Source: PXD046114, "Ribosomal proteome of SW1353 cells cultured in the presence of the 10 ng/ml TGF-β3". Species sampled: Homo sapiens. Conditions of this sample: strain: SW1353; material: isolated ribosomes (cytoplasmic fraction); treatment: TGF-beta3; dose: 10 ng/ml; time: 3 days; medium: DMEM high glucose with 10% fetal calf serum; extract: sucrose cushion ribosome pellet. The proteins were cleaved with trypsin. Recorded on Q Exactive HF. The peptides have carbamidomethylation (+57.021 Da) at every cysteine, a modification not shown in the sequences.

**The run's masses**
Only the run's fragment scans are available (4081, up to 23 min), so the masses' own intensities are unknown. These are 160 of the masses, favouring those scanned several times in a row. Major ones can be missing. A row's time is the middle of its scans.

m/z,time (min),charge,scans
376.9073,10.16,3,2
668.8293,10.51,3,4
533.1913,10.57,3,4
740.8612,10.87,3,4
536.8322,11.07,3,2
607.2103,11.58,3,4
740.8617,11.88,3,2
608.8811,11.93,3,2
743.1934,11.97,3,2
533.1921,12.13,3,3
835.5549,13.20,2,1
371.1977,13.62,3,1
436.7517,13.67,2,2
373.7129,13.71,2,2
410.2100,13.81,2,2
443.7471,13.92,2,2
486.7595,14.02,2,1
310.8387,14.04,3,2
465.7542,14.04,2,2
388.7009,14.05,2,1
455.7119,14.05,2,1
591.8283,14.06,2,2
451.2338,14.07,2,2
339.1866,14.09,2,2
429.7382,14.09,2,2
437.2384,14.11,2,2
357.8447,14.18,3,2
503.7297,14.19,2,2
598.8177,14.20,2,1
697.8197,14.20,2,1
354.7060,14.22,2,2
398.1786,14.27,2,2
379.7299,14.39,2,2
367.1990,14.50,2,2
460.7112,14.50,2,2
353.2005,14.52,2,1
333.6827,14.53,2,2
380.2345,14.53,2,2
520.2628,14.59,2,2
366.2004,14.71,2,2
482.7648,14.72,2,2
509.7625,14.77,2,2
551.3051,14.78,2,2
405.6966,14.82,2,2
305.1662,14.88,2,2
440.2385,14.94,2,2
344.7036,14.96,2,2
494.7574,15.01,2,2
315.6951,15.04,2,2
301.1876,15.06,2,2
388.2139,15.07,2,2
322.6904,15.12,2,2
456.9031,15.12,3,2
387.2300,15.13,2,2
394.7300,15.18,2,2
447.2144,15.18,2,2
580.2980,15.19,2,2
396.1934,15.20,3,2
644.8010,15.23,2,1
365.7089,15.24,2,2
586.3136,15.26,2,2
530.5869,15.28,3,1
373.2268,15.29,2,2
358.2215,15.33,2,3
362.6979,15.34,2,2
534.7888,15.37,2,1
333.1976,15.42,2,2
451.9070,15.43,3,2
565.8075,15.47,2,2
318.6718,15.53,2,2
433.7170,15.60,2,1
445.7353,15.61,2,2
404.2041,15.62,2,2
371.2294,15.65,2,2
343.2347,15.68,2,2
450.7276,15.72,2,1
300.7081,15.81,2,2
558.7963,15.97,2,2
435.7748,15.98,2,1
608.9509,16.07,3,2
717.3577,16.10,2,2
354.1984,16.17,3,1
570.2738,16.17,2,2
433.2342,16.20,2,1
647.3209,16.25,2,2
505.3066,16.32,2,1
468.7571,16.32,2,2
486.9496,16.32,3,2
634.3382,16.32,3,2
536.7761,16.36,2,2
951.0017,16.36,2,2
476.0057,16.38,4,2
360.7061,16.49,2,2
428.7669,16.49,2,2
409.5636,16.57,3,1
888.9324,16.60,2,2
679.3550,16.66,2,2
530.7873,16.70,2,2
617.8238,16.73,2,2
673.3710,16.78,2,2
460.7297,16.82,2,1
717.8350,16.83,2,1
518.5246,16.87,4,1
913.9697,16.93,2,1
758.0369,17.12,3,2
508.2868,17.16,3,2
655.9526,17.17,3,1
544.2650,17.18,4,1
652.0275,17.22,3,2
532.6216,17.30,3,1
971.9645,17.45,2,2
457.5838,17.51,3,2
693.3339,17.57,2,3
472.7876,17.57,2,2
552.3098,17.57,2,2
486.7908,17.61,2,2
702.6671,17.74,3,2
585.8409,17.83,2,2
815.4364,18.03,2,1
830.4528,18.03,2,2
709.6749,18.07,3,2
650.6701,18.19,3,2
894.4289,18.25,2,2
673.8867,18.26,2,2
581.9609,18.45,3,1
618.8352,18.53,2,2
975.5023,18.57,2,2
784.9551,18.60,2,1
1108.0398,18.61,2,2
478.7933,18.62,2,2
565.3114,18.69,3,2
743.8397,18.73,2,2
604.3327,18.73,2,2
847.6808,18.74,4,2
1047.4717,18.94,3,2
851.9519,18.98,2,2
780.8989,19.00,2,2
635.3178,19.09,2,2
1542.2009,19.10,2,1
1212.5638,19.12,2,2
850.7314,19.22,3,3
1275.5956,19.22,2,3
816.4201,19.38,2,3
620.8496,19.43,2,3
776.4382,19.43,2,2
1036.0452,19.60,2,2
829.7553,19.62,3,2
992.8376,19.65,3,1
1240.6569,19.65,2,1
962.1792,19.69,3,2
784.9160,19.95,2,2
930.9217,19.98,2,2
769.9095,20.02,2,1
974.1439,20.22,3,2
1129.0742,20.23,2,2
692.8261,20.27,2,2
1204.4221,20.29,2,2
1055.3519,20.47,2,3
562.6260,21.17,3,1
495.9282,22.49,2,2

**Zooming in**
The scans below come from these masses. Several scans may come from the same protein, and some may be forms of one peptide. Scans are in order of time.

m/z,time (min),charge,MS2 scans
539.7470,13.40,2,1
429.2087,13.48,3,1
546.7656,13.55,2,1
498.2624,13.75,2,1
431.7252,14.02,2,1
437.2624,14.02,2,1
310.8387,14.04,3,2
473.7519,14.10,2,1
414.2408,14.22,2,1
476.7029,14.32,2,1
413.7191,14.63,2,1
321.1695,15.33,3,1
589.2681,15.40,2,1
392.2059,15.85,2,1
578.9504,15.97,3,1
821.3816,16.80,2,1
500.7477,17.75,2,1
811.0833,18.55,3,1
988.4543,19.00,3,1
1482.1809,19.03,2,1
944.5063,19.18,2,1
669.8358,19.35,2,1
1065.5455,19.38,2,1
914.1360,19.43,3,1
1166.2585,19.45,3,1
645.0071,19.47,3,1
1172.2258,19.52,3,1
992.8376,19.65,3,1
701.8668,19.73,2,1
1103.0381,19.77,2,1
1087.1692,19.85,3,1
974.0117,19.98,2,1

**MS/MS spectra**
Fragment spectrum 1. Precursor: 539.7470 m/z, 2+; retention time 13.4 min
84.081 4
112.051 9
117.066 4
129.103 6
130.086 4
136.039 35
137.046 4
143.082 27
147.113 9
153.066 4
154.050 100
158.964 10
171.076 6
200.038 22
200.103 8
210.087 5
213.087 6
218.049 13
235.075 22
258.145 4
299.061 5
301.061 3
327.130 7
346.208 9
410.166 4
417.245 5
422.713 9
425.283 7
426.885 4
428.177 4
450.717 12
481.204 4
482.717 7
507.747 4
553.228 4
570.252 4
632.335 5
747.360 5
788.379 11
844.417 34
Ion assignments: 147.113 (y1); 346.208 (y3); 417.245 (y4); 632.335 (y6); 747.360 (y7); 844.417 (y8); 422.713 (y8++); 235.075 (b2); 129.103 (y1-H2O); 130.086 (y1-NH3); 258.145 (y2-NH3); 171.076 (b2-CH4SO); 507.747 (p-CH4SO++); 327.130 (int. PDN); 428.177 (int. PDNT); 570.252 (int. PDNTAA); 84.081 (imm. K-NH3)
Proposed peptide: SM(ox)PDNTAAQK
Match probability: 0.99
Source protein: Myosin-9 (MYH9, P35579) (or a close relative)

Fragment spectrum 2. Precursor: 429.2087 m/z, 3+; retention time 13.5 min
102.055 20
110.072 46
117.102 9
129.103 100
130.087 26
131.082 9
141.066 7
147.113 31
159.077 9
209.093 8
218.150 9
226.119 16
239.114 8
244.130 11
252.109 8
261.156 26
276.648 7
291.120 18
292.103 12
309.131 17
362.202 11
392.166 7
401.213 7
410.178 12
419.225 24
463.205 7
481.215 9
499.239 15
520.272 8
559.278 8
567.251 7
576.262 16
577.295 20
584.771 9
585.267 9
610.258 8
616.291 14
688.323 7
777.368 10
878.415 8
Ion assignments: 147.113 (y1); 261.156 (y2); 131.082 (y2++); 362.202 (y3); 419.225 (y4); 520.272 (y5); 577.295 (y6); 777.368 (y8); 878.415 (y9); 130.087 (y1-NH3); 244.130 (y2-NH3); 401.213 (y4-H2O); 559.278 (y6-H2O); 688.323 (y7-H2O); 499.239 (y10-H2O++); 584.771 (y12-H2O++); 585.267 (y12-NH3++); 129.103 (a2); 141.066 (int. GT-H2O); 159.077 (int. GT); 239.114 (int. HT); 252.109 (int. NH); 309.131 (int. GNH); 410.178 (int. GNHT); 102.055 (imm. E); 110.072 (imm. H)
Proposed peptide: VGNHTAEGTGTNK
Match probability: 0.99
Source protein: Double-stranded RNA-binding protein Staufen homolog 1 (STAU1, O95793)

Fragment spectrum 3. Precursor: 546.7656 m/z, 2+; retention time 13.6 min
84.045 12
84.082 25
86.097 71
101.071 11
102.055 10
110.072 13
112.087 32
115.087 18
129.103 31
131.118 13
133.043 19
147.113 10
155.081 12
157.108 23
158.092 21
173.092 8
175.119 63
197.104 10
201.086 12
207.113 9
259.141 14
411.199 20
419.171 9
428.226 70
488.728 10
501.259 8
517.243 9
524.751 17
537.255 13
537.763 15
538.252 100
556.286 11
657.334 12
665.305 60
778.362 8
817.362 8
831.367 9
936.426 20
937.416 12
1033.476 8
Ion assignments: 175.119 (y1); 665.305 (y5); 936.426 (y8); 428.226 (b4); 556.286 (b5); 657.334 (b6); 817.362 (b7); 157.108 (y1-H2O); 158.092 (y1-NH3); 259.141 (y2-NH3); 419.171 (y3-NH3); 197.104 (b2-NH3); 411.199 (b4-NH3); 537.763 (p-H2O++); 538.252 (p-NH3++); 84.045 (imm. Q-NH3); 101.071 (imm. Q); 112.087 (imm. R-NH3); 133.043 (imm. C(cam))
Proposed peptide: RGVDQTCTR
Match probability: 0.99
Source protein: Dedicator of cytokinesis protein 10 (DOCK10, Q96BY6)

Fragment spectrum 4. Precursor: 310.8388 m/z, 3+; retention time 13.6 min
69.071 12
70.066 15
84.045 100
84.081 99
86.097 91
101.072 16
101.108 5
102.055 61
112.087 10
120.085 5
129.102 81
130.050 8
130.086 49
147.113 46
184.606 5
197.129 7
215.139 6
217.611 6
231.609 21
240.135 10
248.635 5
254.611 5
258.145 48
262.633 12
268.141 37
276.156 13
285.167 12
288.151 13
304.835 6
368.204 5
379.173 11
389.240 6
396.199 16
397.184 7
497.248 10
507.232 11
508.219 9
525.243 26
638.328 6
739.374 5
Ion assignments: 147.113 (y1); 276.156 (y2); 389.240 (y3); 285.167 (b2); 129.102 (y1-H2O); 130.086 (y1-NH3); 258.145 (y2-H2O); 268.141 (b2-NH3); 396.199 (b3-NH3); 525.243 (b4-NH3); 262.633 (b4-H2O++); 638.328 (b5-NH3); 101.072 (a1); 304.835 (p-H2O+++); 84.045 (imm. E-H2O); 84.081 (imm. K-NH3); 86.097 (imm. L/I); 101.108 (imm. K); 102.055 (imm. E); 112.087 (imm. R-NH3)
Proposed peptide: QRQELEK
Match probability: 0.95
Source protein: Myosin-9 (MYH9, P35579)

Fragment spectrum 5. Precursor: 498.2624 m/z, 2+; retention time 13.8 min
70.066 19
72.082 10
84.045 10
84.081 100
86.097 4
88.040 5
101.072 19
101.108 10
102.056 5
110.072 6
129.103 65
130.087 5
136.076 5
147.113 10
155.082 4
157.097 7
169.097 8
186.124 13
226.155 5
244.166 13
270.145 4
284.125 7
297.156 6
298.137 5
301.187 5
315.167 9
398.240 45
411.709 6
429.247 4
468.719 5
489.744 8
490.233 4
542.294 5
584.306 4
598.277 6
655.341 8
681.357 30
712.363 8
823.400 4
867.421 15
Ion assignments: 147.113 (y1); 244.166 (y2); 301.187 (y3); 398.240 (y4); 584.306 (y6); 681.357 (y7); 867.421 (y9); 186.124 (b2); 315.167 (b3); 129.103 (y1-H2O); 130.087 (y1-NH3); 226.155 (y2-H2O); 169.097 (b2-NH3); 297.156 (b3-H2O); 298.137 (b3-NH3); 101.108 (a1); 489.744 (p-NH3++); 155.082 (int. PG); 284.125 (int. GEP); 70.066 (imm. P); 84.045 (imm. E-H2O); 84.081 (imm. K-NH3); 102.056 (imm. E)
Proposed peptide: KGEPGEPGPK
Match probability: 0.99
Source protein: Collagen alpha-3(VI) chain (COL6A3, P12111)

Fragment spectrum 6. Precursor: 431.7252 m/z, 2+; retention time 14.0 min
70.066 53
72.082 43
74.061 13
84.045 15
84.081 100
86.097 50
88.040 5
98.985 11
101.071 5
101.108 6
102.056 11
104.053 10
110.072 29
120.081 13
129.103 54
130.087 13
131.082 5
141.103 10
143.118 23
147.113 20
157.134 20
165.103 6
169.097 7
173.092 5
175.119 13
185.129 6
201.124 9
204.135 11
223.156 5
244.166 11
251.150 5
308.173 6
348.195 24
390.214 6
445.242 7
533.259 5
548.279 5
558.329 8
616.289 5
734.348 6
Ion assignments: 147.113 (y1); 204.135 (y2); 390.214 (y3); 734.348 (y6); 129.103 (y1-H2O); 130.087 (y1-NH3); 101.108 (a1); 74.061 (imm. T); 84.045 (imm. E-H2O); 84.081 (imm. K-NH3); 102.056 (imm. E)
Proposed peptide: KTNEWGK
Match probability: 0.90
Source protein: Collagen alpha-2(I) chain (COL1A2, P08123)

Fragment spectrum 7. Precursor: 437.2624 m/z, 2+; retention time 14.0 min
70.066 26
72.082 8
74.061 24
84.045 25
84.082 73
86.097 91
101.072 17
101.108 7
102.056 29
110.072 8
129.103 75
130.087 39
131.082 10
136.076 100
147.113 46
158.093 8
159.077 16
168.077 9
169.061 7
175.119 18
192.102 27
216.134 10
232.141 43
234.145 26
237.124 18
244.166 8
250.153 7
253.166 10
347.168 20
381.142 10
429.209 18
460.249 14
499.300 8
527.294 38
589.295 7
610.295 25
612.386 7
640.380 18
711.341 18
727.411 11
Ion assignments: 147.113 (y1); 234.145 (y2); 527.294 (b4); 640.380 (b5); 727.411 (b6); 129.103 (y1-H2O); 130.087 (y1-NH3); 216.134 (y2-H2O); 253.166 (b2-NH3); 499.300 (a4); 612.386 (a5); 84.045 (imm. E-H2O); 84.082 (imm. K-NH3); 86.097 (imm. L/I); 101.072 (imm. Q); 101.108 (imm. K); 102.056 (imm. E)
Proposed peptide: LRQELSK
Match probability: 0.60
Lower-ranked matches: IRQELSK [0.30]
The sequence fits with Ile and with Leu.
Source protein: Ribosome-binding protein 1 (RRBP1, Q9P2E9) (or a close relative)

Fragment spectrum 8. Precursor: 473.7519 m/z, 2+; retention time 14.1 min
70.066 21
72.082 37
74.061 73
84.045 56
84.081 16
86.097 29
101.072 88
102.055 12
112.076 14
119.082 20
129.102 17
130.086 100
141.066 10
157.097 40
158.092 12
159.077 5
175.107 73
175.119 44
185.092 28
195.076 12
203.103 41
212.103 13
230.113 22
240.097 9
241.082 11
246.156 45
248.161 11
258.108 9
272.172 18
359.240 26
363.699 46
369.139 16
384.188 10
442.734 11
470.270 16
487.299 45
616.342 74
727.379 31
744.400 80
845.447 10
Ion assignments: 175.119 (y1); 246.156 (y2); 359.240 (y3); 487.299 (y4); 616.342 (y5); 744.400 (y6); 845.447 (y7); 203.103 (b2); 158.092 (y1-NH3); 470.270 (y4-NH3); 727.379 (y6-NH3); 363.699 (y6-H2O++); 185.092 (b2-H2O); 74.061 (a1); 175.107 (a2); 212.103 (int. TQ-H2O); 230.113 (int. TQ); 240.097 (int. QE-H2O); 258.108 (int. QE); 84.045 (imm. E-H2O); 86.097 (imm. L/I); 101.072 (imm. Q); 102.055 (imm. E)
Proposed peptide: TTQEQLAR
Match probability: 0.99
Source protein: Ribosome-binding protein 1 (RRBP1, Q9P2E9)

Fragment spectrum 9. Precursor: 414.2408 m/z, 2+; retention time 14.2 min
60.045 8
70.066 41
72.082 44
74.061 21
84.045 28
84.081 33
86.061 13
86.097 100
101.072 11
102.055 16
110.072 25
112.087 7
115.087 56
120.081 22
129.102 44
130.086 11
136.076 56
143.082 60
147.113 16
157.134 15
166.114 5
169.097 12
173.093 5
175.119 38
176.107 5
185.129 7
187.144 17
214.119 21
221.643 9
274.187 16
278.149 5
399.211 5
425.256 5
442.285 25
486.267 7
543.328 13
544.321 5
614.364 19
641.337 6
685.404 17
Ion assignments: 175.119 (y1); 274.187 (y2); 221.643 (y4++); 543.328 (y5); 614.364 (y6); 685.404 (y7); 143.082 (b2); 214.119 (b3); 425.256 (y4-NH3); 115.087 (a2); 169.097 (int. PA); 173.093 (int. AT); 70.066 (imm. P); 72.082 (imm. V); 74.061 (imm. T); 112.087 (imm. R-NH3)
Proposed peptide: AAAATPAVR
Match probability: 0.99
Source protein: Polyadenylate-binding protein 1 (PABPC1, P11940) (or a close relative)

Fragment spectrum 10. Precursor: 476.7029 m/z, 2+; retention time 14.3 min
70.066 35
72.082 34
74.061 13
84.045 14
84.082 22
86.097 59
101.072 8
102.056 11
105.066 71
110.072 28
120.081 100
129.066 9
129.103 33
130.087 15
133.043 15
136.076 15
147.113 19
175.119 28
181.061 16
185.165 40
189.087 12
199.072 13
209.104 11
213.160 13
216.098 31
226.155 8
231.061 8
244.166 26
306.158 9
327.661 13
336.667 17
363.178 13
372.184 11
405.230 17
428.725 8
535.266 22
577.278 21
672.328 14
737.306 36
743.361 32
Ion assignments: 175.119 (y1); 306.158 (y2); 405.230 (y3); 577.278 (y5); 737.306 (y6); 216.098 (b2); 199.072 (b2-NH3); 72.082 (imm. V); 84.045 (imm. Q-NH3); 101.072 (imm. Q); 133.043 (imm. C(cam))
Proposed peptide: SQCGDVMR
Match probability: 0.99
Source protein: Myosin light polypeptide 6 (MYL6, P60660) (or a close relative)

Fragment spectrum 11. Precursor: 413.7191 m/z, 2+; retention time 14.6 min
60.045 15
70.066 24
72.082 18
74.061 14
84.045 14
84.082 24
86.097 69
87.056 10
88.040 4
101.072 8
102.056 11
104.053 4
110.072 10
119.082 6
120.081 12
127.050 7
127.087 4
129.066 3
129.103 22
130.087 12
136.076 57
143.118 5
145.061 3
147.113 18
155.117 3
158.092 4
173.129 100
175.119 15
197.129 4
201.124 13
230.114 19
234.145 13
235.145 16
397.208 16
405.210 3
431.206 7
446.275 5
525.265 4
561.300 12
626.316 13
Ion assignments: 147.113 (y1); 234.145 (y2); 397.208 (y3); 525.265 (y4); 626.316 (y5); 201.124 (b2); 129.103 (y1-H2O); 130.087 (y1-NH3); 60.045 (a1); 173.129 (a2); 405.210 (p-NH3++); 230.114 (int. TQ); 74.061 (imm. T); 84.045 (imm. Q-NH3); 84.082 (imm. K-NH3); 86.097 (imm. L/I); 101.072 (imm. Q); 136.076 (imm. Y)
Proposed peptide: SLTQYSK
Match probability: 0.99
Source protein: Glycogenin-1 (GYG1, P46976)

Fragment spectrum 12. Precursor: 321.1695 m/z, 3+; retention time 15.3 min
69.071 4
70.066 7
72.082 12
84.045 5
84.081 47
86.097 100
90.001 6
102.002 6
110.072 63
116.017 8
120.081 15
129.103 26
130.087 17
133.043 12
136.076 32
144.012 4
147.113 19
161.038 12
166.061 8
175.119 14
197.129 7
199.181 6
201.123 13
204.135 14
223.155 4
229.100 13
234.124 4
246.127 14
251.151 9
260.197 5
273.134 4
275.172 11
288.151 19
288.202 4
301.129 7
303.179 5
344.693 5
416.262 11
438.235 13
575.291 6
Ion assignments: 147.113 (y1); 204.135 (y2); 275.172 (y3); 438.235 (y4); 575.291 (y5); 288.151 (y5++); 344.693 (y6++); 129.103 (y1-H2O); 130.087 (y1-NH3); 133.043 (a1); 246.127 (a2); 223.155 (int. IH-CO); 251.151 (int. IH); 273.134 (int. HY-CO); 301.129 (int. HY); 84.081 (imm. K-NH3); 86.097 (imm. L/I); 110.072 (imm. H); 136.076 (imm. Y)
Proposed peptide: CIIHYAGK
Match probability: 0.99
Source protein: Myosin-9 (MYH9, P35579) (or a close relative)

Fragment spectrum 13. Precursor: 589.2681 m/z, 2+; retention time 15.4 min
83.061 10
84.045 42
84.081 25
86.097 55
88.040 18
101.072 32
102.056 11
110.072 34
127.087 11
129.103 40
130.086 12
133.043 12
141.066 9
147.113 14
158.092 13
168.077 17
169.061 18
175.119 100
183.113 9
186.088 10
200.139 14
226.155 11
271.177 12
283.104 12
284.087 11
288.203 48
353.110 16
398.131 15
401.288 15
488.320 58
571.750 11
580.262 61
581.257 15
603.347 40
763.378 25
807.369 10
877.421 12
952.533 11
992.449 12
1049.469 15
Ion assignments: 175.119 (y1); 288.203 (y2); 401.288 (y3); 488.320 (y4); 603.347 (y5); 763.378 (y6); 877.421 (y7); 992.449 (y8); 1049.469 (y9); 186.088 (b2); 271.177 (y2-NH3); 168.077 (b2-H2O); 169.061 (b2-NH3); 283.104 (b3-H2O); 284.087 (b3-NH3); 398.131 (b4-NH3); 101.072 (a1); 158.092 (a2); 580.262 (p-H2O++); 84.045 (imm. Q-NH3); 86.097 (imm. L/I); 88.040 (imm. D); 133.043 (imm. C(cam))
Proposed peptide: QGDNCDSIIR
Match probability: 0.99
Source protein: Leucine--tRNA ligase, cytoplasmic (LARS1, Q9P2J5)

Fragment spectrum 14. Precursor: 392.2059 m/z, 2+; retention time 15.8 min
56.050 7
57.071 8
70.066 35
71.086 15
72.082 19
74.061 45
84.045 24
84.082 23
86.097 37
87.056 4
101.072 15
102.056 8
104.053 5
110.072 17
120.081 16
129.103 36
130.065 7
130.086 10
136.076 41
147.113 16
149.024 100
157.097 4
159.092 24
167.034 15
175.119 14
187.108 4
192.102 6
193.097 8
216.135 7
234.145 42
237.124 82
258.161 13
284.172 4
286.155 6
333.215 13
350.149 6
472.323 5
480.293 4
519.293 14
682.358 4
Ion assignments: none made
Proposed peptide: no confident match

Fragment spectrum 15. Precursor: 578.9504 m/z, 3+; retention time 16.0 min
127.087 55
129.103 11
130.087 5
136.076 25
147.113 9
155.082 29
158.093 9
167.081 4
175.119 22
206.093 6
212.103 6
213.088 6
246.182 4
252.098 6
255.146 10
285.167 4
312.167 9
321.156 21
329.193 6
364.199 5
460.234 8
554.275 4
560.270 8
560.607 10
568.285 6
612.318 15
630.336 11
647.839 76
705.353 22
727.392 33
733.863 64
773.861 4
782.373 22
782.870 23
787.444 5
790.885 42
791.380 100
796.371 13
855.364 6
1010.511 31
Ion assignments: 175.119 (y1); 329.193 (y3); 460.234 (y4); 630.336 (y6); 727.392 (y7); 364.199 (y7++); 1010.511 (y10); 612.318 (y12++); 647.839 (y13++); 705.353 (y14++); 733.863 (y15++); 790.885 (y16++); 155.082 (b2); 158.093 (y1-NH3); 255.146 (y2-NH3); 312.167 (y3-NH3); 782.373 (y16-NH3++); 252.098 (b3-NH3); 127.087 (a2); 212.103 (int. PN); 285.167 (int. AGR); 782.870 (y16-NH3++ M+1)
Proposed peptide: GPNGDAGRPGEPGLMGPR
Match probability: 0.99
Source protein: Collagen alpha-2(I) chain (COL1A2, P08123)

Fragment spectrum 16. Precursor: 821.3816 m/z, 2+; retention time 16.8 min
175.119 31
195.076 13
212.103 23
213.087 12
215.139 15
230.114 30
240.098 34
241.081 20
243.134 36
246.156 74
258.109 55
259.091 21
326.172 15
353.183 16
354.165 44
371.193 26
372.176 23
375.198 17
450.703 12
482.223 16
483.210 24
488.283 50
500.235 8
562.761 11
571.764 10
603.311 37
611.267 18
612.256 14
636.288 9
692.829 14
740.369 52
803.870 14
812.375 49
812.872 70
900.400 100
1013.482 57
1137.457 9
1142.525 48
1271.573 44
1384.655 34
Ion assignments: 175.119 (y1); 246.156 (y2); 375.198 (y3); 488.283 (y4); 603.311 (y5); 740.369 (y6); 900.400 (y7); 450.703 (y7++); 1013.482 (y8); 1142.525 (y9); 571.764 (y9++); 1271.573 (y10); 636.288 (y10++); 1384.655 (y11); 692.829 (y11++); 258.109 (b2); 371.193 (b3); 500.235 (b4); 562.761 (y9-H2O++); 240.098 (b2-H2O); 241.081 (b2-NH3); 353.183 (b3-H2O); 354.165 (b3-NH3); 482.223 (b4-H2O); 483.210 (b4-NH3); 611.267 (b5-H2O); 612.256 (b5-NH3); 1137.457 (b9-NH3); 230.114 (a2); 812.375 (p-H2O++); 812.872 (p-NH3++); 215.139 (int. EL-CO); 243.134 (int. EL); 259.091 (int. EE); 372.176 (int. ELE)
Proposed peptide: QELEEICHDLEAR
Match probability: 0.99
Source protein: Myosin-9 (MYH9, P35579)

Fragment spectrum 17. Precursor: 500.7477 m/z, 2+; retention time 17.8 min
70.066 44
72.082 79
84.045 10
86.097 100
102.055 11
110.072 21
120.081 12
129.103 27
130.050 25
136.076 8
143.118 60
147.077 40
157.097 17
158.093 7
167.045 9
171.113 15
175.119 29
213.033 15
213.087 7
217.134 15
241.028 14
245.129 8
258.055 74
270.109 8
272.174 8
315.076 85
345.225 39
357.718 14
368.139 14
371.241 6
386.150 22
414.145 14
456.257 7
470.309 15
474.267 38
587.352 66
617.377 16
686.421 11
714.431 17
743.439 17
Ion assignments: none made
Proposed peptide: no peptide assigned

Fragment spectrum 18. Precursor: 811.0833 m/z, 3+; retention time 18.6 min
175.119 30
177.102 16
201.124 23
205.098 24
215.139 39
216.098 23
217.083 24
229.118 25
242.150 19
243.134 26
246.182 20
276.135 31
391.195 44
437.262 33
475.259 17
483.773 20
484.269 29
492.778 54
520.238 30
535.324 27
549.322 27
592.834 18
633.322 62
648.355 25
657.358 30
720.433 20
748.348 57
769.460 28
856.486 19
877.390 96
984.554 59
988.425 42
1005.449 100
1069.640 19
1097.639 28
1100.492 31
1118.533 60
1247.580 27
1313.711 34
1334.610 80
Ion assignments: 175.119 (y1); 391.195 (y3); 520.238 (y4); 633.322 (y5); 748.348 (y6); 877.390 (y7); 1005.449 (y8); 1118.533 (y9); 1247.580 (y10); 1334.610 (y11); 769.460 (b6); 856.486 (b7); 984.554 (b8); 492.778 (b8++); 1097.639 (b9); 549.322 (b9++); 592.834 (b10++); 1313.711 (b11); 657.358 (b11++); 988.425 (y8-NH3); 483.773 (b8-H2O++); 484.269 (b8-NH3++); 648.355 (b11-H2O++); 1069.640 (a9); 201.124 (int. IS); 215.139 (int. EL-CO); 216.098 (int. SQ); 217.083 (int. ES); 229.118 (int. DL); 242.150 (int. QI); 243.134 (int. EL)
Proposed peptide: KIRELESQISELQEDLESER
Match probability: 0.99
Source protein: Myosin-9 (MYH9, P35579)

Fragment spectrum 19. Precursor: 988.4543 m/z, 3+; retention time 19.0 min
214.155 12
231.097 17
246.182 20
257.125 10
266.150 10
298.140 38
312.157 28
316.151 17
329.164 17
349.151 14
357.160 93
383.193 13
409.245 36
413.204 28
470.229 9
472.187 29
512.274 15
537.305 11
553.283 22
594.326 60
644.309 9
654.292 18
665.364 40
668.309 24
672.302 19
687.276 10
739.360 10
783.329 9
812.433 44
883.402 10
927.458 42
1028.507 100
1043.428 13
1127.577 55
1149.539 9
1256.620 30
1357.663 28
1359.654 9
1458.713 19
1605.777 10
Ion assignments: 246.182 (y2); 409.245 (y3); 537.305 (y4); 594.326 (y5); 665.364 (y6); 812.433 (y7); 927.458 (y8); 1028.507 (y9); 1127.577 (y10); 1256.620 (y11); 1357.663 (y12); 1458.713 (y13); 1605.777 (y14); 883.402 (y24+++); 316.151 (b3); 413.204 (b4); 512.274 (b5); 672.302 (b6); 298.140 (b3-H2O); 654.292 (b6-H2O); 644.309 (a6); 231.097 (int. TE); 257.125 (int. AGQ); 312.157 (int. PVD); 349.151 (int. GQY); 357.160 (int. PVC); 383.193 (int. PVDA); 470.229 (int. PVDAS); 472.187 (int. CPVD); 553.283 (int. PVCPV); 668.309 (int. PVCPVD)
Proposed peptide: DSLPVCPVDASGCFTTEVTDFAGQYVK
Match probability: 0.99
Source protein: Isoleucine--tRNA ligase, cytoplasmic (IARS1, P41252)

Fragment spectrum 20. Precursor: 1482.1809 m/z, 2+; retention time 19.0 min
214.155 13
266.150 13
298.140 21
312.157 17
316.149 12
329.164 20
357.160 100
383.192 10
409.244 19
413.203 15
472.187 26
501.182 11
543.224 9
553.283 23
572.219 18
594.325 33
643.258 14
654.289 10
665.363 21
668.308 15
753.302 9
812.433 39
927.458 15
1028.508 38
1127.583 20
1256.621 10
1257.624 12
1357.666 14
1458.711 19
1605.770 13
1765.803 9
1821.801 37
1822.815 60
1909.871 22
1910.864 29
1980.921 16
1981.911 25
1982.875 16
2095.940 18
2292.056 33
Same neutral mass as scan 19, at another charge and at about the same time. The peaks in common include scan 19's y7, y8, y9, y10, y11, y12, y13 and y14.
Ion assignments: 409.244 (y3); 594.325 (y5); 665.363 (y6); 812.433 (y7); 927.458 (y8); 1028.508 (y9); 1127.583 (y10); 1256.621 (y11); 1357.666 (y12); 1458.711 (y13); 1605.770 (y14); 1765.803 (y15); 1822.815 (y16); 1909.871 (y17); 1980.921 (y18); 2095.940 (y19); 2292.056 (y21); 316.149 (b3); 413.203 (b4); 298.140 (b3-H2O); 654.289 (b6-H2O); 312.157 (int. PVD); 357.160 (int. PVC); 383.192 (int. PVDA); 472.187 (int. CPVD); 553.283 (int. PVCPV); 668.308 (int. PVCPVD); 1257.624 (y11 M+1); 1910.864 (y17 M+1); 1981.911 (y18 M+1)
Proposed peptide: DSLPVCPVDASGCFTTEVTDFAGQYVK
Match probability: 0.99
Source protein: Isoleucine--tRNA ligase, cytoplasmic (IARS1, P41252)

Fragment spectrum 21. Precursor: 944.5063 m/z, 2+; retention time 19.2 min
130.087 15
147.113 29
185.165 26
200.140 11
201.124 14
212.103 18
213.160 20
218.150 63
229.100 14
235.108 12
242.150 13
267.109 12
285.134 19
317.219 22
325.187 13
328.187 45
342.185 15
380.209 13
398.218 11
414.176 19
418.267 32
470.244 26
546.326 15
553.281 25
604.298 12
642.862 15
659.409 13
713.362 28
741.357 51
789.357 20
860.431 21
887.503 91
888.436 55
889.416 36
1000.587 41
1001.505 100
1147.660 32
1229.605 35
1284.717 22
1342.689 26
Ion assignments: 147.113 (y1); 218.150 (y2); 317.219 (y3); 418.267 (y4); 546.326 (y5); 659.409 (y6); 887.503 (y8); 1000.587 (y9); 1147.660 (y10); 1284.717 (y11); 642.862 (y11++); 213.160 (b2); 328.187 (b3); 604.298 (b5); 741.357 (b6); 1001.505 (b8); 1229.605 (b10); 1342.689 (b11); 130.087 (y1-NH3); 200.140 (y2-H2O); 201.124 (y2-NH3); 185.165 (a2); 713.362 (a6); 229.100 (int. PM); 242.150 (int. LQ); 267.109 (int. EH); 285.134 (int. HF); 342.185 (int. LPM); 398.218 (int. HFL); 414.176 (int. FEH); 470.244 (int. PMLQ)
Proposed peptide: VLDFEHFLPMLQTVAK
Match probability: 0.99
Source protein: Myosin light polypeptide 6 (MYL6, P60660)

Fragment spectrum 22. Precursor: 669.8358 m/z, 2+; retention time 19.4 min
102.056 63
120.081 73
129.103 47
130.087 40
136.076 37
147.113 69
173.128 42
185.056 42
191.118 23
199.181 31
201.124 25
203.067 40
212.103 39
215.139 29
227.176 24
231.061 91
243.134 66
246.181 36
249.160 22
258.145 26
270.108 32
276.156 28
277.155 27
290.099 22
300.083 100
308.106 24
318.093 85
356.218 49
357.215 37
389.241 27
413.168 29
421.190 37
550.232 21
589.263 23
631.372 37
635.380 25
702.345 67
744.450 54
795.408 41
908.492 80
Ion assignments: 147.113 (y1); 246.181 (y2); 635.380 (y5); 795.408 (y6); 908.492 (y7); 231.061 (b2); 318.093 (b3); 129.103 (y1-H2O); 130.087 (y1-NH3); 357.215 (y3-H2O); 300.083 (b3-H2O); 413.168 (b4-H2O); 203.067 (a2); 290.099 (a3); 173.128 (int. SI-CO); 199.181 (int. IL-CO); 201.124 (int. SI); 215.139 (int. LE-CO); 227.176 (int. IL); 243.134 (int. LE); 308.106 (int. CF); 421.190 (int. LCF); 550.232 (int. CFLE); 102.056 (imm. E); 120.081 (imm. F)
Proposed peptide: DDSILCFLEVK
Match probability: 0.99
Source protein: Protein mono-ADP-ribosyltransferase PARP4 (PARP4, Q9UKK3)

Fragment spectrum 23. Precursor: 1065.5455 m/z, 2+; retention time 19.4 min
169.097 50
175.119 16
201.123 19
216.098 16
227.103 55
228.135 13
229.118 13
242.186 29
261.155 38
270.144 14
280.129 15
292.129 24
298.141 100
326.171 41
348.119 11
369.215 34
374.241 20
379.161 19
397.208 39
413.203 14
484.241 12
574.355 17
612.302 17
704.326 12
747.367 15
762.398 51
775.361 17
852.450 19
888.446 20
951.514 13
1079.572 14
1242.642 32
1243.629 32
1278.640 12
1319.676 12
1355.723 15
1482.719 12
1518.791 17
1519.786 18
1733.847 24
Ion assignments: 261.155 (y2); 374.241 (y3); 574.355 (y5); 852.450 (y7); 951.514 (y8); 1079.572 (y9); 1242.642 (y10); 1355.723 (y11); 1518.791 (y12); 169.097 (b2); 298.141 (b3); 397.208 (b4); 484.241 (b5); 612.302 (b6); 775.361 (b7); 888.446 (b8); 1278.640 (b11); 280.129 (b3-H2O); 270.144 (a3); 369.215 (a4); 747.367 (a7); 201.123 (int. SI); 216.098 (int. SQ); 227.103 (int. PE); 228.135 (int. QV); 229.118 (int. EV); 242.186 (int. LK); 292.129 (int. QY); 326.171 (int. PEV); 379.161 (int. SQY); 413.203 (int. PEVS); 704.326 (int. PEVSQY); 1519.786 (y12 M+1)
Proposed peptide: APEVSQYIYQVYDSILKN
Match probability: 0.99
Source protein: AP-2 complex subunit beta (AP2B1, P63010)

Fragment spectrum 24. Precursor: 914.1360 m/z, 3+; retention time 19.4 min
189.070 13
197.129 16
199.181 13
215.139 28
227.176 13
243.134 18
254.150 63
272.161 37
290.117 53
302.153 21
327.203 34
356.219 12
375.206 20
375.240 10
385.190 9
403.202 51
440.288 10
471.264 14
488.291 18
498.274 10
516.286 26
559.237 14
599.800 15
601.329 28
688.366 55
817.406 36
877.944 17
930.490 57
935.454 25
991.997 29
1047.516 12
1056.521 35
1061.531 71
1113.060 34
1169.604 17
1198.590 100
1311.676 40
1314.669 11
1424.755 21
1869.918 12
Ion assignments: 601.329 (y5); 688.366 (y6); 817.406 (y7); 930.490 (y8); 1061.531 (y9); 1198.590 (y10); 599.800 (y10++); 1311.676 (y11); 1424.755 (y12); 877.944 (y15++); 1869.918 (y16); 935.454 (y16++); 991.997 (y17++); 1056.521 (y18++); 1113.060 (y19++); 1169.604 (y20++); 215.139 (b2); 272.161 (b3); 403.202 (b4); 516.286 (b5); 1047.516 (y18-H2O++); 197.129 (b2-H2O); 254.150 (b3-H2O); 385.190 (b4-H2O); 498.274 (b5-H2O); 375.206 (a4); 488.291 (a5); 189.070 (int. GM); 199.181 (int. LL-CO); 227.176 (int. LL); 243.134 (int. LE); 290.117 (int. TGM); 302.153 (int. GML); 356.219 (int. LLE)
Proposed peptide: ITGMLLEIDNSELLHMLESPESLR
Match probability: 0.99
Source protein: Polyadenylate-binding protein 1 (PABPC1, P11940) (or a close relative)

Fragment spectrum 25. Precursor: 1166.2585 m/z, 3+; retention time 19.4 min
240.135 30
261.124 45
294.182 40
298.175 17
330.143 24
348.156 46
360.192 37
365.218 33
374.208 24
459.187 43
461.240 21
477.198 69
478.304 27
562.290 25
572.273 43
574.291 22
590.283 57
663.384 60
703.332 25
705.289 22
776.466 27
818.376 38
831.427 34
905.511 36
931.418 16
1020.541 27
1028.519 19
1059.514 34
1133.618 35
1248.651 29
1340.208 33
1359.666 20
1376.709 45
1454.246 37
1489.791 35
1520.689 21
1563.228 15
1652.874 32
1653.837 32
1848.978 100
Ion assignments: 294.182 (y2); 365.218 (y3); 478.304 (y4); 663.384 (y6); 776.466 (y7); 905.511 (y8); 1020.541 (y9); 1133.618 (y10); 1248.651 (y11); 1376.709 (y12); 1489.791 (y13); 1848.978 (y16); 1340.208 (y23++); 1454.246 (y25++); 374.208 (b3); 461.240 (b4); 590.283 (b5); 818.376 (b7); 1028.519 (b9); 1520.689 (b13); 572.273 (b5-H2O); 562.290 (a5); 261.124 (int. PY); 298.175 (int. PLS); 330.143 (int. PYS-H2O); 348.156 (int. PYS); 360.192 (int. PVY); 477.198 (int. PYSE); 574.291 (int. PLSFE); 703.332 (int. PLSFEE); 705.289 (int. PYSEPM)
Proposed peptide: IPYSEPMPLSFEEKPVYIQDLDEIGQLAFK
Match probability: 0.99
Source protein: Activating signal cointegrator 1 complex subunit 3 (ASCC3, Q8N3C0)

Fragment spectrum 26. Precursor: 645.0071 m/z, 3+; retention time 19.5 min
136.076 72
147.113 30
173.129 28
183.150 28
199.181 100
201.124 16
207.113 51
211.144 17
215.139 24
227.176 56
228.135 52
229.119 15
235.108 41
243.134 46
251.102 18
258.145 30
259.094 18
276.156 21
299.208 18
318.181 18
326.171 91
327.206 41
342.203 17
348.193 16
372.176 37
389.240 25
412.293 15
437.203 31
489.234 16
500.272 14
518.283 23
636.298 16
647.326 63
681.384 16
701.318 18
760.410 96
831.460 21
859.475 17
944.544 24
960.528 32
Ion assignments: 147.113 (y1); 276.156 (y2); 389.240 (y3); 518.283 (y4); 647.326 (y5); 760.410 (y6); 859.475 (y7); 960.528 (y8); 227.176 (b2); 681.384 (b6); 258.145 (y2-H2O); 500.272 (y4-H2O); 199.181 (a2); 173.129 (int. TV-CO); 183.150 (int. PL-CO); 201.124 (int. TV); 211.144 (int. PL); 215.139 (int. LE-CO); 229.119 (int. LD); 243.134 (int. LE); 259.094 (int. EE); 326.171 (int. PLD); 342.203 (int. VIE); 372.176 (int. IEE); 489.234 (int. PLDY); 136.076 (imm. Y)
Proposed peptide: LLEPLDYETVIEELEK
Match probability: 0.99
Source protein: Dedicator of cytokinesis protein 10 (DOCK10, Q96BY6)

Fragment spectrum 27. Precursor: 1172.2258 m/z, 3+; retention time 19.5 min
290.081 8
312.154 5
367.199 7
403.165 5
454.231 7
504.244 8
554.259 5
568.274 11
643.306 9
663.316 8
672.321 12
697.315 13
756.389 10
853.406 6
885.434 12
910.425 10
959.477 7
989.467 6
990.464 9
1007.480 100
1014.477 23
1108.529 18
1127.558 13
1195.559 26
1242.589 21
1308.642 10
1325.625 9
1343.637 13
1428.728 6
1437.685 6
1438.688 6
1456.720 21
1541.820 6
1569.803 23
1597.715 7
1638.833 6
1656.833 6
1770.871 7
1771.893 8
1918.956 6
Ion assignments: 367.199 (y3); 454.231 (y4); 568.274 (y5); 697.315 (y6); 853.406 (y8); 910.425 (y9); 1007.480 (y10); 504.244 (y10++); 1108.529 (y11); 1195.559 (y12); 1308.642 (y13); 1437.685 (y14); 1597.715 (y15); 643.306 (b5); 756.389 (b6); 885.434 (b7); 1014.477 (b8); 1127.558 (b9); 1242.589 (b10); 1343.637 (b11); 672.321 (b11++); 1456.720 (b12); 1569.803 (b13); 1656.833 (b14); 1770.871 (b15); 959.477 (b16++); 989.467 (y10-H2O); 1325.625 (b11-H2O); 663.316 (b11-H2O++); 1638.833 (b14-H2O); 1428.728 (a12); 290.081 (int. CE); 403.165 (int. CEL); 554.259 (int. PGGVEN); 1438.688 (y14 M+1)
Proposed peptide: VREEEIEELDTLLSNFCELSTPGGVENSYGK
Match probability: 0.99
Source protein: Activating signal cointegrator 1 complex subunit 3 (ASCC3, Q8N3C0)

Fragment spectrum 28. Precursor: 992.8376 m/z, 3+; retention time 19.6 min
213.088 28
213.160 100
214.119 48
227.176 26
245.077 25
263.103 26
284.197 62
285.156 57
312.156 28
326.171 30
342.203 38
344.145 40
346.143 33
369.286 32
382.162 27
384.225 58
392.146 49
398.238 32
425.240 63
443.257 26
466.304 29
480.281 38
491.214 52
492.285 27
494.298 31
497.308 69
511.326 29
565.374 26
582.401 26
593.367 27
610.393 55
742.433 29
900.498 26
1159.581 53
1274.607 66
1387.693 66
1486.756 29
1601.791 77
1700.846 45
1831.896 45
Ion assignments: 492.285 (y4); 742.433 (y6); 900.498 (y8); 1159.581 (y11); 1274.607 (y12); 1387.693 (y13); 1486.756 (y14); 1601.791 (y15); 1700.846 (y16); 1831.896 (y17); 213.160 (b2); 342.203 (b3); 425.240 (b4-H2O); 245.077 (int. DE); 263.103 (int. FD); 344.145 (int. DEV); 346.143 (int. MVD); 392.146 (int. FDE); 491.214 (int. VFDE)
Proposed peptide: VLETVFDEVIMVDVLDSGDSAHLTLMK
Match probability: 0.99
Source protein: Glycogenin-1 (GYG1, P46976)

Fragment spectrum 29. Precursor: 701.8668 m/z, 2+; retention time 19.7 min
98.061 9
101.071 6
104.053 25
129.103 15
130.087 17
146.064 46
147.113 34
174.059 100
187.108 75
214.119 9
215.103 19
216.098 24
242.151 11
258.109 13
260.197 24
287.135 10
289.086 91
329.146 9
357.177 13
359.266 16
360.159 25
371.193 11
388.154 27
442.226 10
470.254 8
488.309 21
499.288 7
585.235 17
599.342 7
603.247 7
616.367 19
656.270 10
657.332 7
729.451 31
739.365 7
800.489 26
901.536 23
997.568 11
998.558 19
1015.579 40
Ion assignments: 147.113 (y1); 260.197 (y2); 800.489 (y7); 174.059 (b1); 603.247 (b5); 129.103 (y1-H2O); 130.087 (y1-NH3); 585.235 (b5-H2O); 146.064 (a1); 104.053 (imm. M)
Proposed peptide: (ac)-MADDKDSLPKLK
Match probability: 0.90
Source protein: SLC35A4 upstream open reading frame protein (SLC35A4, L0R6Q1)

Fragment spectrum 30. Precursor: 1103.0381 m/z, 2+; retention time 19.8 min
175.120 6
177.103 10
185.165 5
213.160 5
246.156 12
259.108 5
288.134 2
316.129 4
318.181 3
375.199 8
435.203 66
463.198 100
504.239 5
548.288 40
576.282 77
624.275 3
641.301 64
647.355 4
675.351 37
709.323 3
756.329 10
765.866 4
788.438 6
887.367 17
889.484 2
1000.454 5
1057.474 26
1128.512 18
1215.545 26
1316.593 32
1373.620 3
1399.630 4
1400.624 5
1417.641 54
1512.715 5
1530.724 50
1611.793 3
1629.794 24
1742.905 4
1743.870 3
Ion assignments: 175.120 (y1); 246.156 (y2); 375.199 (y3); 504.239 (y4); 641.301 (y5); 756.329 (y6); 887.367 (y7); 1000.454 (y8); 1057.474 (y9); 1128.512 (y10); 1215.545 (y11); 1316.593 (y12); 1417.641 (y13); 709.323 (y13++); 1530.724 (y14); 765.866 (y14++); 1629.794 (y15); 259.108 (b2); 316.129 (b3); 463.198 (b4); 576.282 (b5); 675.351 (b6); 788.438 (b7); 889.484 (b8); 624.275 (y5-NH3); 1399.630 (y13-H2O); 1400.624 (y13-NH3); 1512.715 (y14-H2O); 1611.793 (y15-H2O); 288.134 (a3); 435.203 (a4); 548.288 (a5); 647.355 (a6); 185.165 (int. IV-CO); 213.160 (int. IV); 318.181 (int. GFI)
Proposed peptide: (pyro)-QFGFIVLTTSAGIMDHEEAR
Match probability: 0.99
Source protein: Small ribosomal subunit protein uS8 (RPS15A, P62244)

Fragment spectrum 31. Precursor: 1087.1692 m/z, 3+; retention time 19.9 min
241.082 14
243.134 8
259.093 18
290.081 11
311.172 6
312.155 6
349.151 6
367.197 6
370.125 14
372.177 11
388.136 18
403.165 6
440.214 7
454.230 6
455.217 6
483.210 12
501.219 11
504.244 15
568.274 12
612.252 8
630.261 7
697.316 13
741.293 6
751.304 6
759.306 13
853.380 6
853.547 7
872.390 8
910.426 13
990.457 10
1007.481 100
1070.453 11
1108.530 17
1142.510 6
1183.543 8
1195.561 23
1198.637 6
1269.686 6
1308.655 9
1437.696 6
Relative to scan 27, this peptide measures about 255.17 Da lighter. The peaks in common include scan 27's y6, y9, y10, y10++, y11, y12, y13 and y14. Shifted by that mass: scan 27's b5 to 388.136 (b3 here), b6 to 501.219 (b4 here), b7 to 630.261 (b5 here), b8 to 759.306 (b6 here), b9 to 872.390 (b7 here).
Ion assignments: 367.197 (y3); 454.230 (y4); 568.274 (y5); 697.316 (y6); 910.426 (y9); 1007.481 (y10); 504.244 (y10++); 1108.530 (y11); 1195.561 (y12); 1308.655 (y13); 1437.696 (y14); 259.093 (b2); 388.136 (b3); 501.219 (b4); 630.261 (b5); 759.306 (b6); 872.390 (b7); 990.457 (y10-NH3); 241.082 (b2-H2O); 370.125 (b3-H2O); 483.210 (b4-H2O); 612.252 (b5-H2O); 741.293 (b6-H2O); 1070.453 (b9-H2O); 1183.543 (b10-H2O); 243.134 (int. EI); 290.081 (int. CE); 311.172 (int. PGGV); 349.151 (int. SNF); 372.177 (int. EEI); 403.165 (int. CEL); 440.214 (int. PGGVE)
Proposed peptide: EEEIEELDTLLSNFCELSTPGGVENSYGK
Match probability: 0.99
Source protein: Activating signal cointegrator 1 complex subunit 3 (ASCC3, Q8N3C0)

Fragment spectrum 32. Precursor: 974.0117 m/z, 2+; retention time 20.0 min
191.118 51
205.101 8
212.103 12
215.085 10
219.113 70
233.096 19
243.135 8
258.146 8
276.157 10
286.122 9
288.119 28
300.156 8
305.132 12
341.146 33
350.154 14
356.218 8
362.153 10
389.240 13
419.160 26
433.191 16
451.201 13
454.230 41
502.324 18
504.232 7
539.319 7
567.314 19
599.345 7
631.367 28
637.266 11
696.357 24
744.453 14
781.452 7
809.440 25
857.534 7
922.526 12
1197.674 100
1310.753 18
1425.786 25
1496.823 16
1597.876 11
Ion assignments: 276.157 (y2); 389.240 (y3); 502.324 (y4); 631.367 (y5); 744.453 (y6); 857.534 (y7); 1197.674 (y10); 599.345 (y10++); 1310.753 (y11); 1425.786 (y12); 1496.823 (y13); 1597.876 (y14); 219.113 (b2); 350.154 (b3); 451.201 (b4); 637.266 (b6); 258.146 (y2-H2O); 433.191 (b4-H2O); 504.232 (b5-H2O); 191.118 (a2); 205.101 (int. MT-CO); 212.103 (int. PN); 215.085 (int. MT-H2O); 233.096 (int. MT); 243.135 (int. EL); 288.119 (int. TAD); 300.156 (int. ADL); 341.146 (int. PNE); 356.218 (int. ELI); 419.160 (int. MTAD); 454.230 (int. LPNE); 567.314 (int. PNELI); 696.357 (int. PNELIE)
Proposed peptide: AFMTADLPNELIELLEK
Match probability: 0.99
Source protein: Clathrin heavy chain 1 (CLTC, Q00610) (or a close relative)

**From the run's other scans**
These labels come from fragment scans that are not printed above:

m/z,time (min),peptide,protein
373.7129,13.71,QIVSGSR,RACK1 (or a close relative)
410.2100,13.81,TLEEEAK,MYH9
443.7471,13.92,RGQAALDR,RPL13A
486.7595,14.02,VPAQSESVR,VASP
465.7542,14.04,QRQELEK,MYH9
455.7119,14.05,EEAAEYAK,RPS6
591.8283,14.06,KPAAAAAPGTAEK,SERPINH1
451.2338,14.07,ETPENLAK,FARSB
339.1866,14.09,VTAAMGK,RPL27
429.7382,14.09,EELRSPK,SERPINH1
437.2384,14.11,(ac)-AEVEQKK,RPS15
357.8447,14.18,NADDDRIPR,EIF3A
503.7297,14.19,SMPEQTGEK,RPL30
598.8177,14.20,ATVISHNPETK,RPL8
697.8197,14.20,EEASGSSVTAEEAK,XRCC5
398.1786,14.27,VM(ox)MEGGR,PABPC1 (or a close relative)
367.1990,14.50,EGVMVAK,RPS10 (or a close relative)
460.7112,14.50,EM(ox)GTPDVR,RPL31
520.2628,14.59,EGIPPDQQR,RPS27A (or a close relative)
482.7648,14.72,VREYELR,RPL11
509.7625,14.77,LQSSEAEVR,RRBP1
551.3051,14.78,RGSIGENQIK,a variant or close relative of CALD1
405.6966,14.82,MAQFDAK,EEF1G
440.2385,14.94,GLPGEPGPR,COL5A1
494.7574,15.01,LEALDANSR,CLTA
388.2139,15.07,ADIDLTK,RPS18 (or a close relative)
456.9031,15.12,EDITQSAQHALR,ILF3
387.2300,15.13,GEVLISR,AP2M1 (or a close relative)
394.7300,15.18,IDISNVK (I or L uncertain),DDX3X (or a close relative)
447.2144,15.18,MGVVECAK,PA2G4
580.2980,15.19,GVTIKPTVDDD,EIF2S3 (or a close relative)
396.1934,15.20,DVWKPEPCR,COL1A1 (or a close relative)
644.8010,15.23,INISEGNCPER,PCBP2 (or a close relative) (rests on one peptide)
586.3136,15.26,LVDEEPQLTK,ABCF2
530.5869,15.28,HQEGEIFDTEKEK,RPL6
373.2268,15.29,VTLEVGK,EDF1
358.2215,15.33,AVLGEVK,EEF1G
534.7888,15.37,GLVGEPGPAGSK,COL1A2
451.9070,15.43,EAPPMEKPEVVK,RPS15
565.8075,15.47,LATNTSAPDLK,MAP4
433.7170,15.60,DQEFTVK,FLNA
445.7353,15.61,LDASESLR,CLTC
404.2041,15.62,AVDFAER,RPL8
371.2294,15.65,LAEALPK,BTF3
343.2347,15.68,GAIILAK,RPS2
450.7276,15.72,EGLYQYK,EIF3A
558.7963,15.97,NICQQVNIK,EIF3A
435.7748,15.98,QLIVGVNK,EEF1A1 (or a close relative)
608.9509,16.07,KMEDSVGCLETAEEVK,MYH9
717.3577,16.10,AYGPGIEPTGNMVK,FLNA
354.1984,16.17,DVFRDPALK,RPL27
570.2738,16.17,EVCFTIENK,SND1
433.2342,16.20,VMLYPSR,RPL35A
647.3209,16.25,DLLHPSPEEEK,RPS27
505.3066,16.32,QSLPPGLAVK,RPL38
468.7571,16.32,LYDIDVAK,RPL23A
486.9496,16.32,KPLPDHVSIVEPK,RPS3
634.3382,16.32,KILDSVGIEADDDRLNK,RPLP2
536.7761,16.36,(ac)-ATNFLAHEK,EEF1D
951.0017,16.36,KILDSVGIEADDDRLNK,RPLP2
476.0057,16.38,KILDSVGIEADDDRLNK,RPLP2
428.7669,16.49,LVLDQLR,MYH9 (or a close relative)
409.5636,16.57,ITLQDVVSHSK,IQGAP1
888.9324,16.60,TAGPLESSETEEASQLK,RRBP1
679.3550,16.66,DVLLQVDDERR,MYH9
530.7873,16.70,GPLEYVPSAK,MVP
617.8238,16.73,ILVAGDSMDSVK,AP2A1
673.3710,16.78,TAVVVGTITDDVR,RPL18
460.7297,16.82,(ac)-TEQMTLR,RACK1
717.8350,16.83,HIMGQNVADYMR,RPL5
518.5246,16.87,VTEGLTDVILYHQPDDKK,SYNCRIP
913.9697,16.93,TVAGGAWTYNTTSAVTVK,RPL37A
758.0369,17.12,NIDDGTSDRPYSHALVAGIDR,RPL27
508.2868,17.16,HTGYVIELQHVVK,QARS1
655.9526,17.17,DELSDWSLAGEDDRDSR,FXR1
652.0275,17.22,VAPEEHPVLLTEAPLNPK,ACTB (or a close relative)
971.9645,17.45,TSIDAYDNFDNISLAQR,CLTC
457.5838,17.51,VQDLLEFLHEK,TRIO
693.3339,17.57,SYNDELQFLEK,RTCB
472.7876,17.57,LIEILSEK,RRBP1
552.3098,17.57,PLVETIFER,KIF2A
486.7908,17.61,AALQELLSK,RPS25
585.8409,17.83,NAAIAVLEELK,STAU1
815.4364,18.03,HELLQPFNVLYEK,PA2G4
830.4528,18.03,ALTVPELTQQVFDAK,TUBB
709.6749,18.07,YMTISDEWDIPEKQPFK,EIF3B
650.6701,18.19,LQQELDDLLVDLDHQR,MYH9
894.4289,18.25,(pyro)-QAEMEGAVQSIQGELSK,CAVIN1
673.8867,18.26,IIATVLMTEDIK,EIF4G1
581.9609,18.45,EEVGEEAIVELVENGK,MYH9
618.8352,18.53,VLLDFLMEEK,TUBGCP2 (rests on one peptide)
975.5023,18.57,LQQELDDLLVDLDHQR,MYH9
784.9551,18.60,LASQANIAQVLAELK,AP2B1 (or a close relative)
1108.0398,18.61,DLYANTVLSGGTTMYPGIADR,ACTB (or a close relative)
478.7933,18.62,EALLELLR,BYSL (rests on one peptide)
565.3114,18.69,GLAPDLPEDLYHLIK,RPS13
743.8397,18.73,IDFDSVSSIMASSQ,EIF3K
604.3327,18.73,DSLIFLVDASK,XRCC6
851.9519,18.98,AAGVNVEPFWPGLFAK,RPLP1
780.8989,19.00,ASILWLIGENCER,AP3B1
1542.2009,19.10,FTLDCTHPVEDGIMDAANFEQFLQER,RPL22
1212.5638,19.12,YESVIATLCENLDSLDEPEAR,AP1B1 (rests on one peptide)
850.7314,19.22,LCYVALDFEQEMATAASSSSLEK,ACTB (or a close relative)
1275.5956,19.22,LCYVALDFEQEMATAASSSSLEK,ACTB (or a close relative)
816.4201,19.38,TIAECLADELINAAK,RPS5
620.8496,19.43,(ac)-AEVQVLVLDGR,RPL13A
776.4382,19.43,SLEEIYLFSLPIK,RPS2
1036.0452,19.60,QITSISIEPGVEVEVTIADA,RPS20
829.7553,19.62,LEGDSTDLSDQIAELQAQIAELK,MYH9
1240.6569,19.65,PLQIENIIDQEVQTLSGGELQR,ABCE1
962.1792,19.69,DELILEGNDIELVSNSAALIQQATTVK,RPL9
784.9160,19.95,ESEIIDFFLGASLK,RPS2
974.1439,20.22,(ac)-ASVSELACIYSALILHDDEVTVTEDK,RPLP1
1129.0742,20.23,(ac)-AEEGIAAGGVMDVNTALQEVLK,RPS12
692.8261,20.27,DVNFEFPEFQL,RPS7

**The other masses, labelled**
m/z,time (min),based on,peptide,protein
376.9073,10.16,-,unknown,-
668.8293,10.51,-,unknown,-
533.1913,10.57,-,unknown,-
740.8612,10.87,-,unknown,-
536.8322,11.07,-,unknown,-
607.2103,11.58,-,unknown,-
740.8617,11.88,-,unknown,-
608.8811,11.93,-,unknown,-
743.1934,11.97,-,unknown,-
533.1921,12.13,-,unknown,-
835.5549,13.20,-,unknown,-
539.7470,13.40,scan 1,SM(ox)PDNTAAQK,MYH9 (or a close relative)
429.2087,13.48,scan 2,VGNHTAEGTGTNK,STAU1
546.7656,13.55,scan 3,RGVDQTCTR,DOCK10
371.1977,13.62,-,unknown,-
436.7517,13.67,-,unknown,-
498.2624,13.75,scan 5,KGEPGEPGPK,COL6A3
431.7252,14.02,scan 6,KTNEWGK,COL1A2
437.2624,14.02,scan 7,LRQELSK (I or L uncertain),RRBP1 (or a close relative)
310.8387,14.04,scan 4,QRQELEK,MYH9
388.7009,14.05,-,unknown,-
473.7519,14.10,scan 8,TTQEQLAR,RRBP1
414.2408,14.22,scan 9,AAAATPAVR,PABPC1 (or a close relative)
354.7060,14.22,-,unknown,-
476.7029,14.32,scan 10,SQCGDVMR,MYL6 (or a close relative)
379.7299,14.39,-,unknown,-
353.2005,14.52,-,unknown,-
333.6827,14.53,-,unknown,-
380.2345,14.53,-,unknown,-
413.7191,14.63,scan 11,SLTQYSK,GYG1
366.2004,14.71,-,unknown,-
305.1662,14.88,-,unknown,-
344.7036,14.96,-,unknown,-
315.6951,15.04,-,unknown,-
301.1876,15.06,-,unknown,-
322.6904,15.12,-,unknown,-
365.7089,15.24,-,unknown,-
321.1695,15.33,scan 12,CIIHYAGK,MYH9 (or a close relative)
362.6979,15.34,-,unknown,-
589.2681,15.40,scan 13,QGDNCDSIIR,LARS1
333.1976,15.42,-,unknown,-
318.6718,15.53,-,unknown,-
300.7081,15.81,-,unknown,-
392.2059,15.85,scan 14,unknown,-
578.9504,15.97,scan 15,GPNGDAGRPGEPGLMGPR,COL1A2
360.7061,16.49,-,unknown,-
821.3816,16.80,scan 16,QELEEICHDLEAR,MYH9
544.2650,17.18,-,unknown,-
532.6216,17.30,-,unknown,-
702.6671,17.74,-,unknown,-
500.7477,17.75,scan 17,unknown,-
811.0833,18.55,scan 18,KIRELESQISELQEDLESER,MYH9
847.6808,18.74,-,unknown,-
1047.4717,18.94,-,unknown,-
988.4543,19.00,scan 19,DSLPVCPVDASGCFTTEVTDFAGQYVK,IARS1
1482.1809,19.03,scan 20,DSLPVCPVDASGCFTTEVTDFAGQYVK,IARS1
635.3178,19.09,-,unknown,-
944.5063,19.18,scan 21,VLDFEHFLPMLQTVAK,MYL6
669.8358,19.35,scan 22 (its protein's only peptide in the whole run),DDSILCFLEVK,PARP4 (rests on one peptide)
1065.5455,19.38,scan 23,APEVSQYIYQVYDSILKN,AP2B1
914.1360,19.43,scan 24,ITGMLLEIDNSELLHMLESPESLR,PABPC1 (or a close relative)
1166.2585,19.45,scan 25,IPYSEPMPLSFEEKPVYIQDLDEIGQLAFK,ASCC3
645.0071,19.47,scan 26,LLEPLDYETVIEELEK,DOCK10
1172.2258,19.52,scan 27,VREEEIEELDTLLSNFCELSTPGGVENSYGK,ASCC3
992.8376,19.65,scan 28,VLETVFDEVIMVDVLDSGDSAHLTLMK,GYG1
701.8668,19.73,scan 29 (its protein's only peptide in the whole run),(ac)-MADDKDSLPKLK,SLC35A4 (rests on one peptide)
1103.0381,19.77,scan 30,(pyro)-QFGFIVLTTSAGIMDHEEAR,RPS15A
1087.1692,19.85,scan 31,EEEIEELDTLLSNFCELSTPGGVENSYGK,ASCC3
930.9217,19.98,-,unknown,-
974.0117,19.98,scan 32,AFMTADLPNELIELLEK,CLTC (or a close relative)
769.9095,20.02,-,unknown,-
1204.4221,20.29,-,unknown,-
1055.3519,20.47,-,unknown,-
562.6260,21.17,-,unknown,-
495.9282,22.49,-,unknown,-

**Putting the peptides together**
- Scans 1, 4, 12, 16 and 18: 5 peptides of Myosin-9 (MYH9, P35579). These scans cover residues 364-373, 569-576, 911-923, 1042-1048 and 1105-1124 of its 1960 residues. 2 of the peptides could also come from a close relative.
- Scans 3 and 26: 2 peptides of Dedicator of cytokinesis protein 10 (DOCK10, Q96BY6). These scans cover residues 47-62 and 2158-2166 of its 2186 residues.
- Scans 6 and 15: 2 peptides of Collagen alpha-2(I) chain (COL1A2, P08123). These scans cover residues 433-450 and 1320-1326 of its 1366 residues.
- Scans 7 and 8: 2 peptides of Ribosome-binding protein 1 (RRBP1, Q9P2E9). These scans cover residues 827-833 and 1376-1383 of its 1410 residues. 1 of the peptides could also come from a close relative.
- Scans 9 and 24: 2 peptides of Polyadenylate-binding protein 1 (PABPC1, P11940). These scans cover residues 498-506 and 581-604 of its 636 residues. Each could also come from a close relative.
- Scans 10 and 21: 2 peptides of Myosin light polypeptide 6 (MYL6, P60660). These scans cover residues 30-37 and 64-79 of its 151 residues. 1 of the peptides could also come from a close relative.
- Scans 11 and 28: 2 peptides of Glycogenin-1 (GYG1, P46976). These scans cover residues 50-76 and 91-97 of its 350 residues.
- Scans 25, 27 and 31: 3 peptides of Activating signal cointegrator 1 complex subunit 3 (ASCC3, Q8N3C0). These scans cover residues 443-472 and 1026-1056 of its 2202 residues.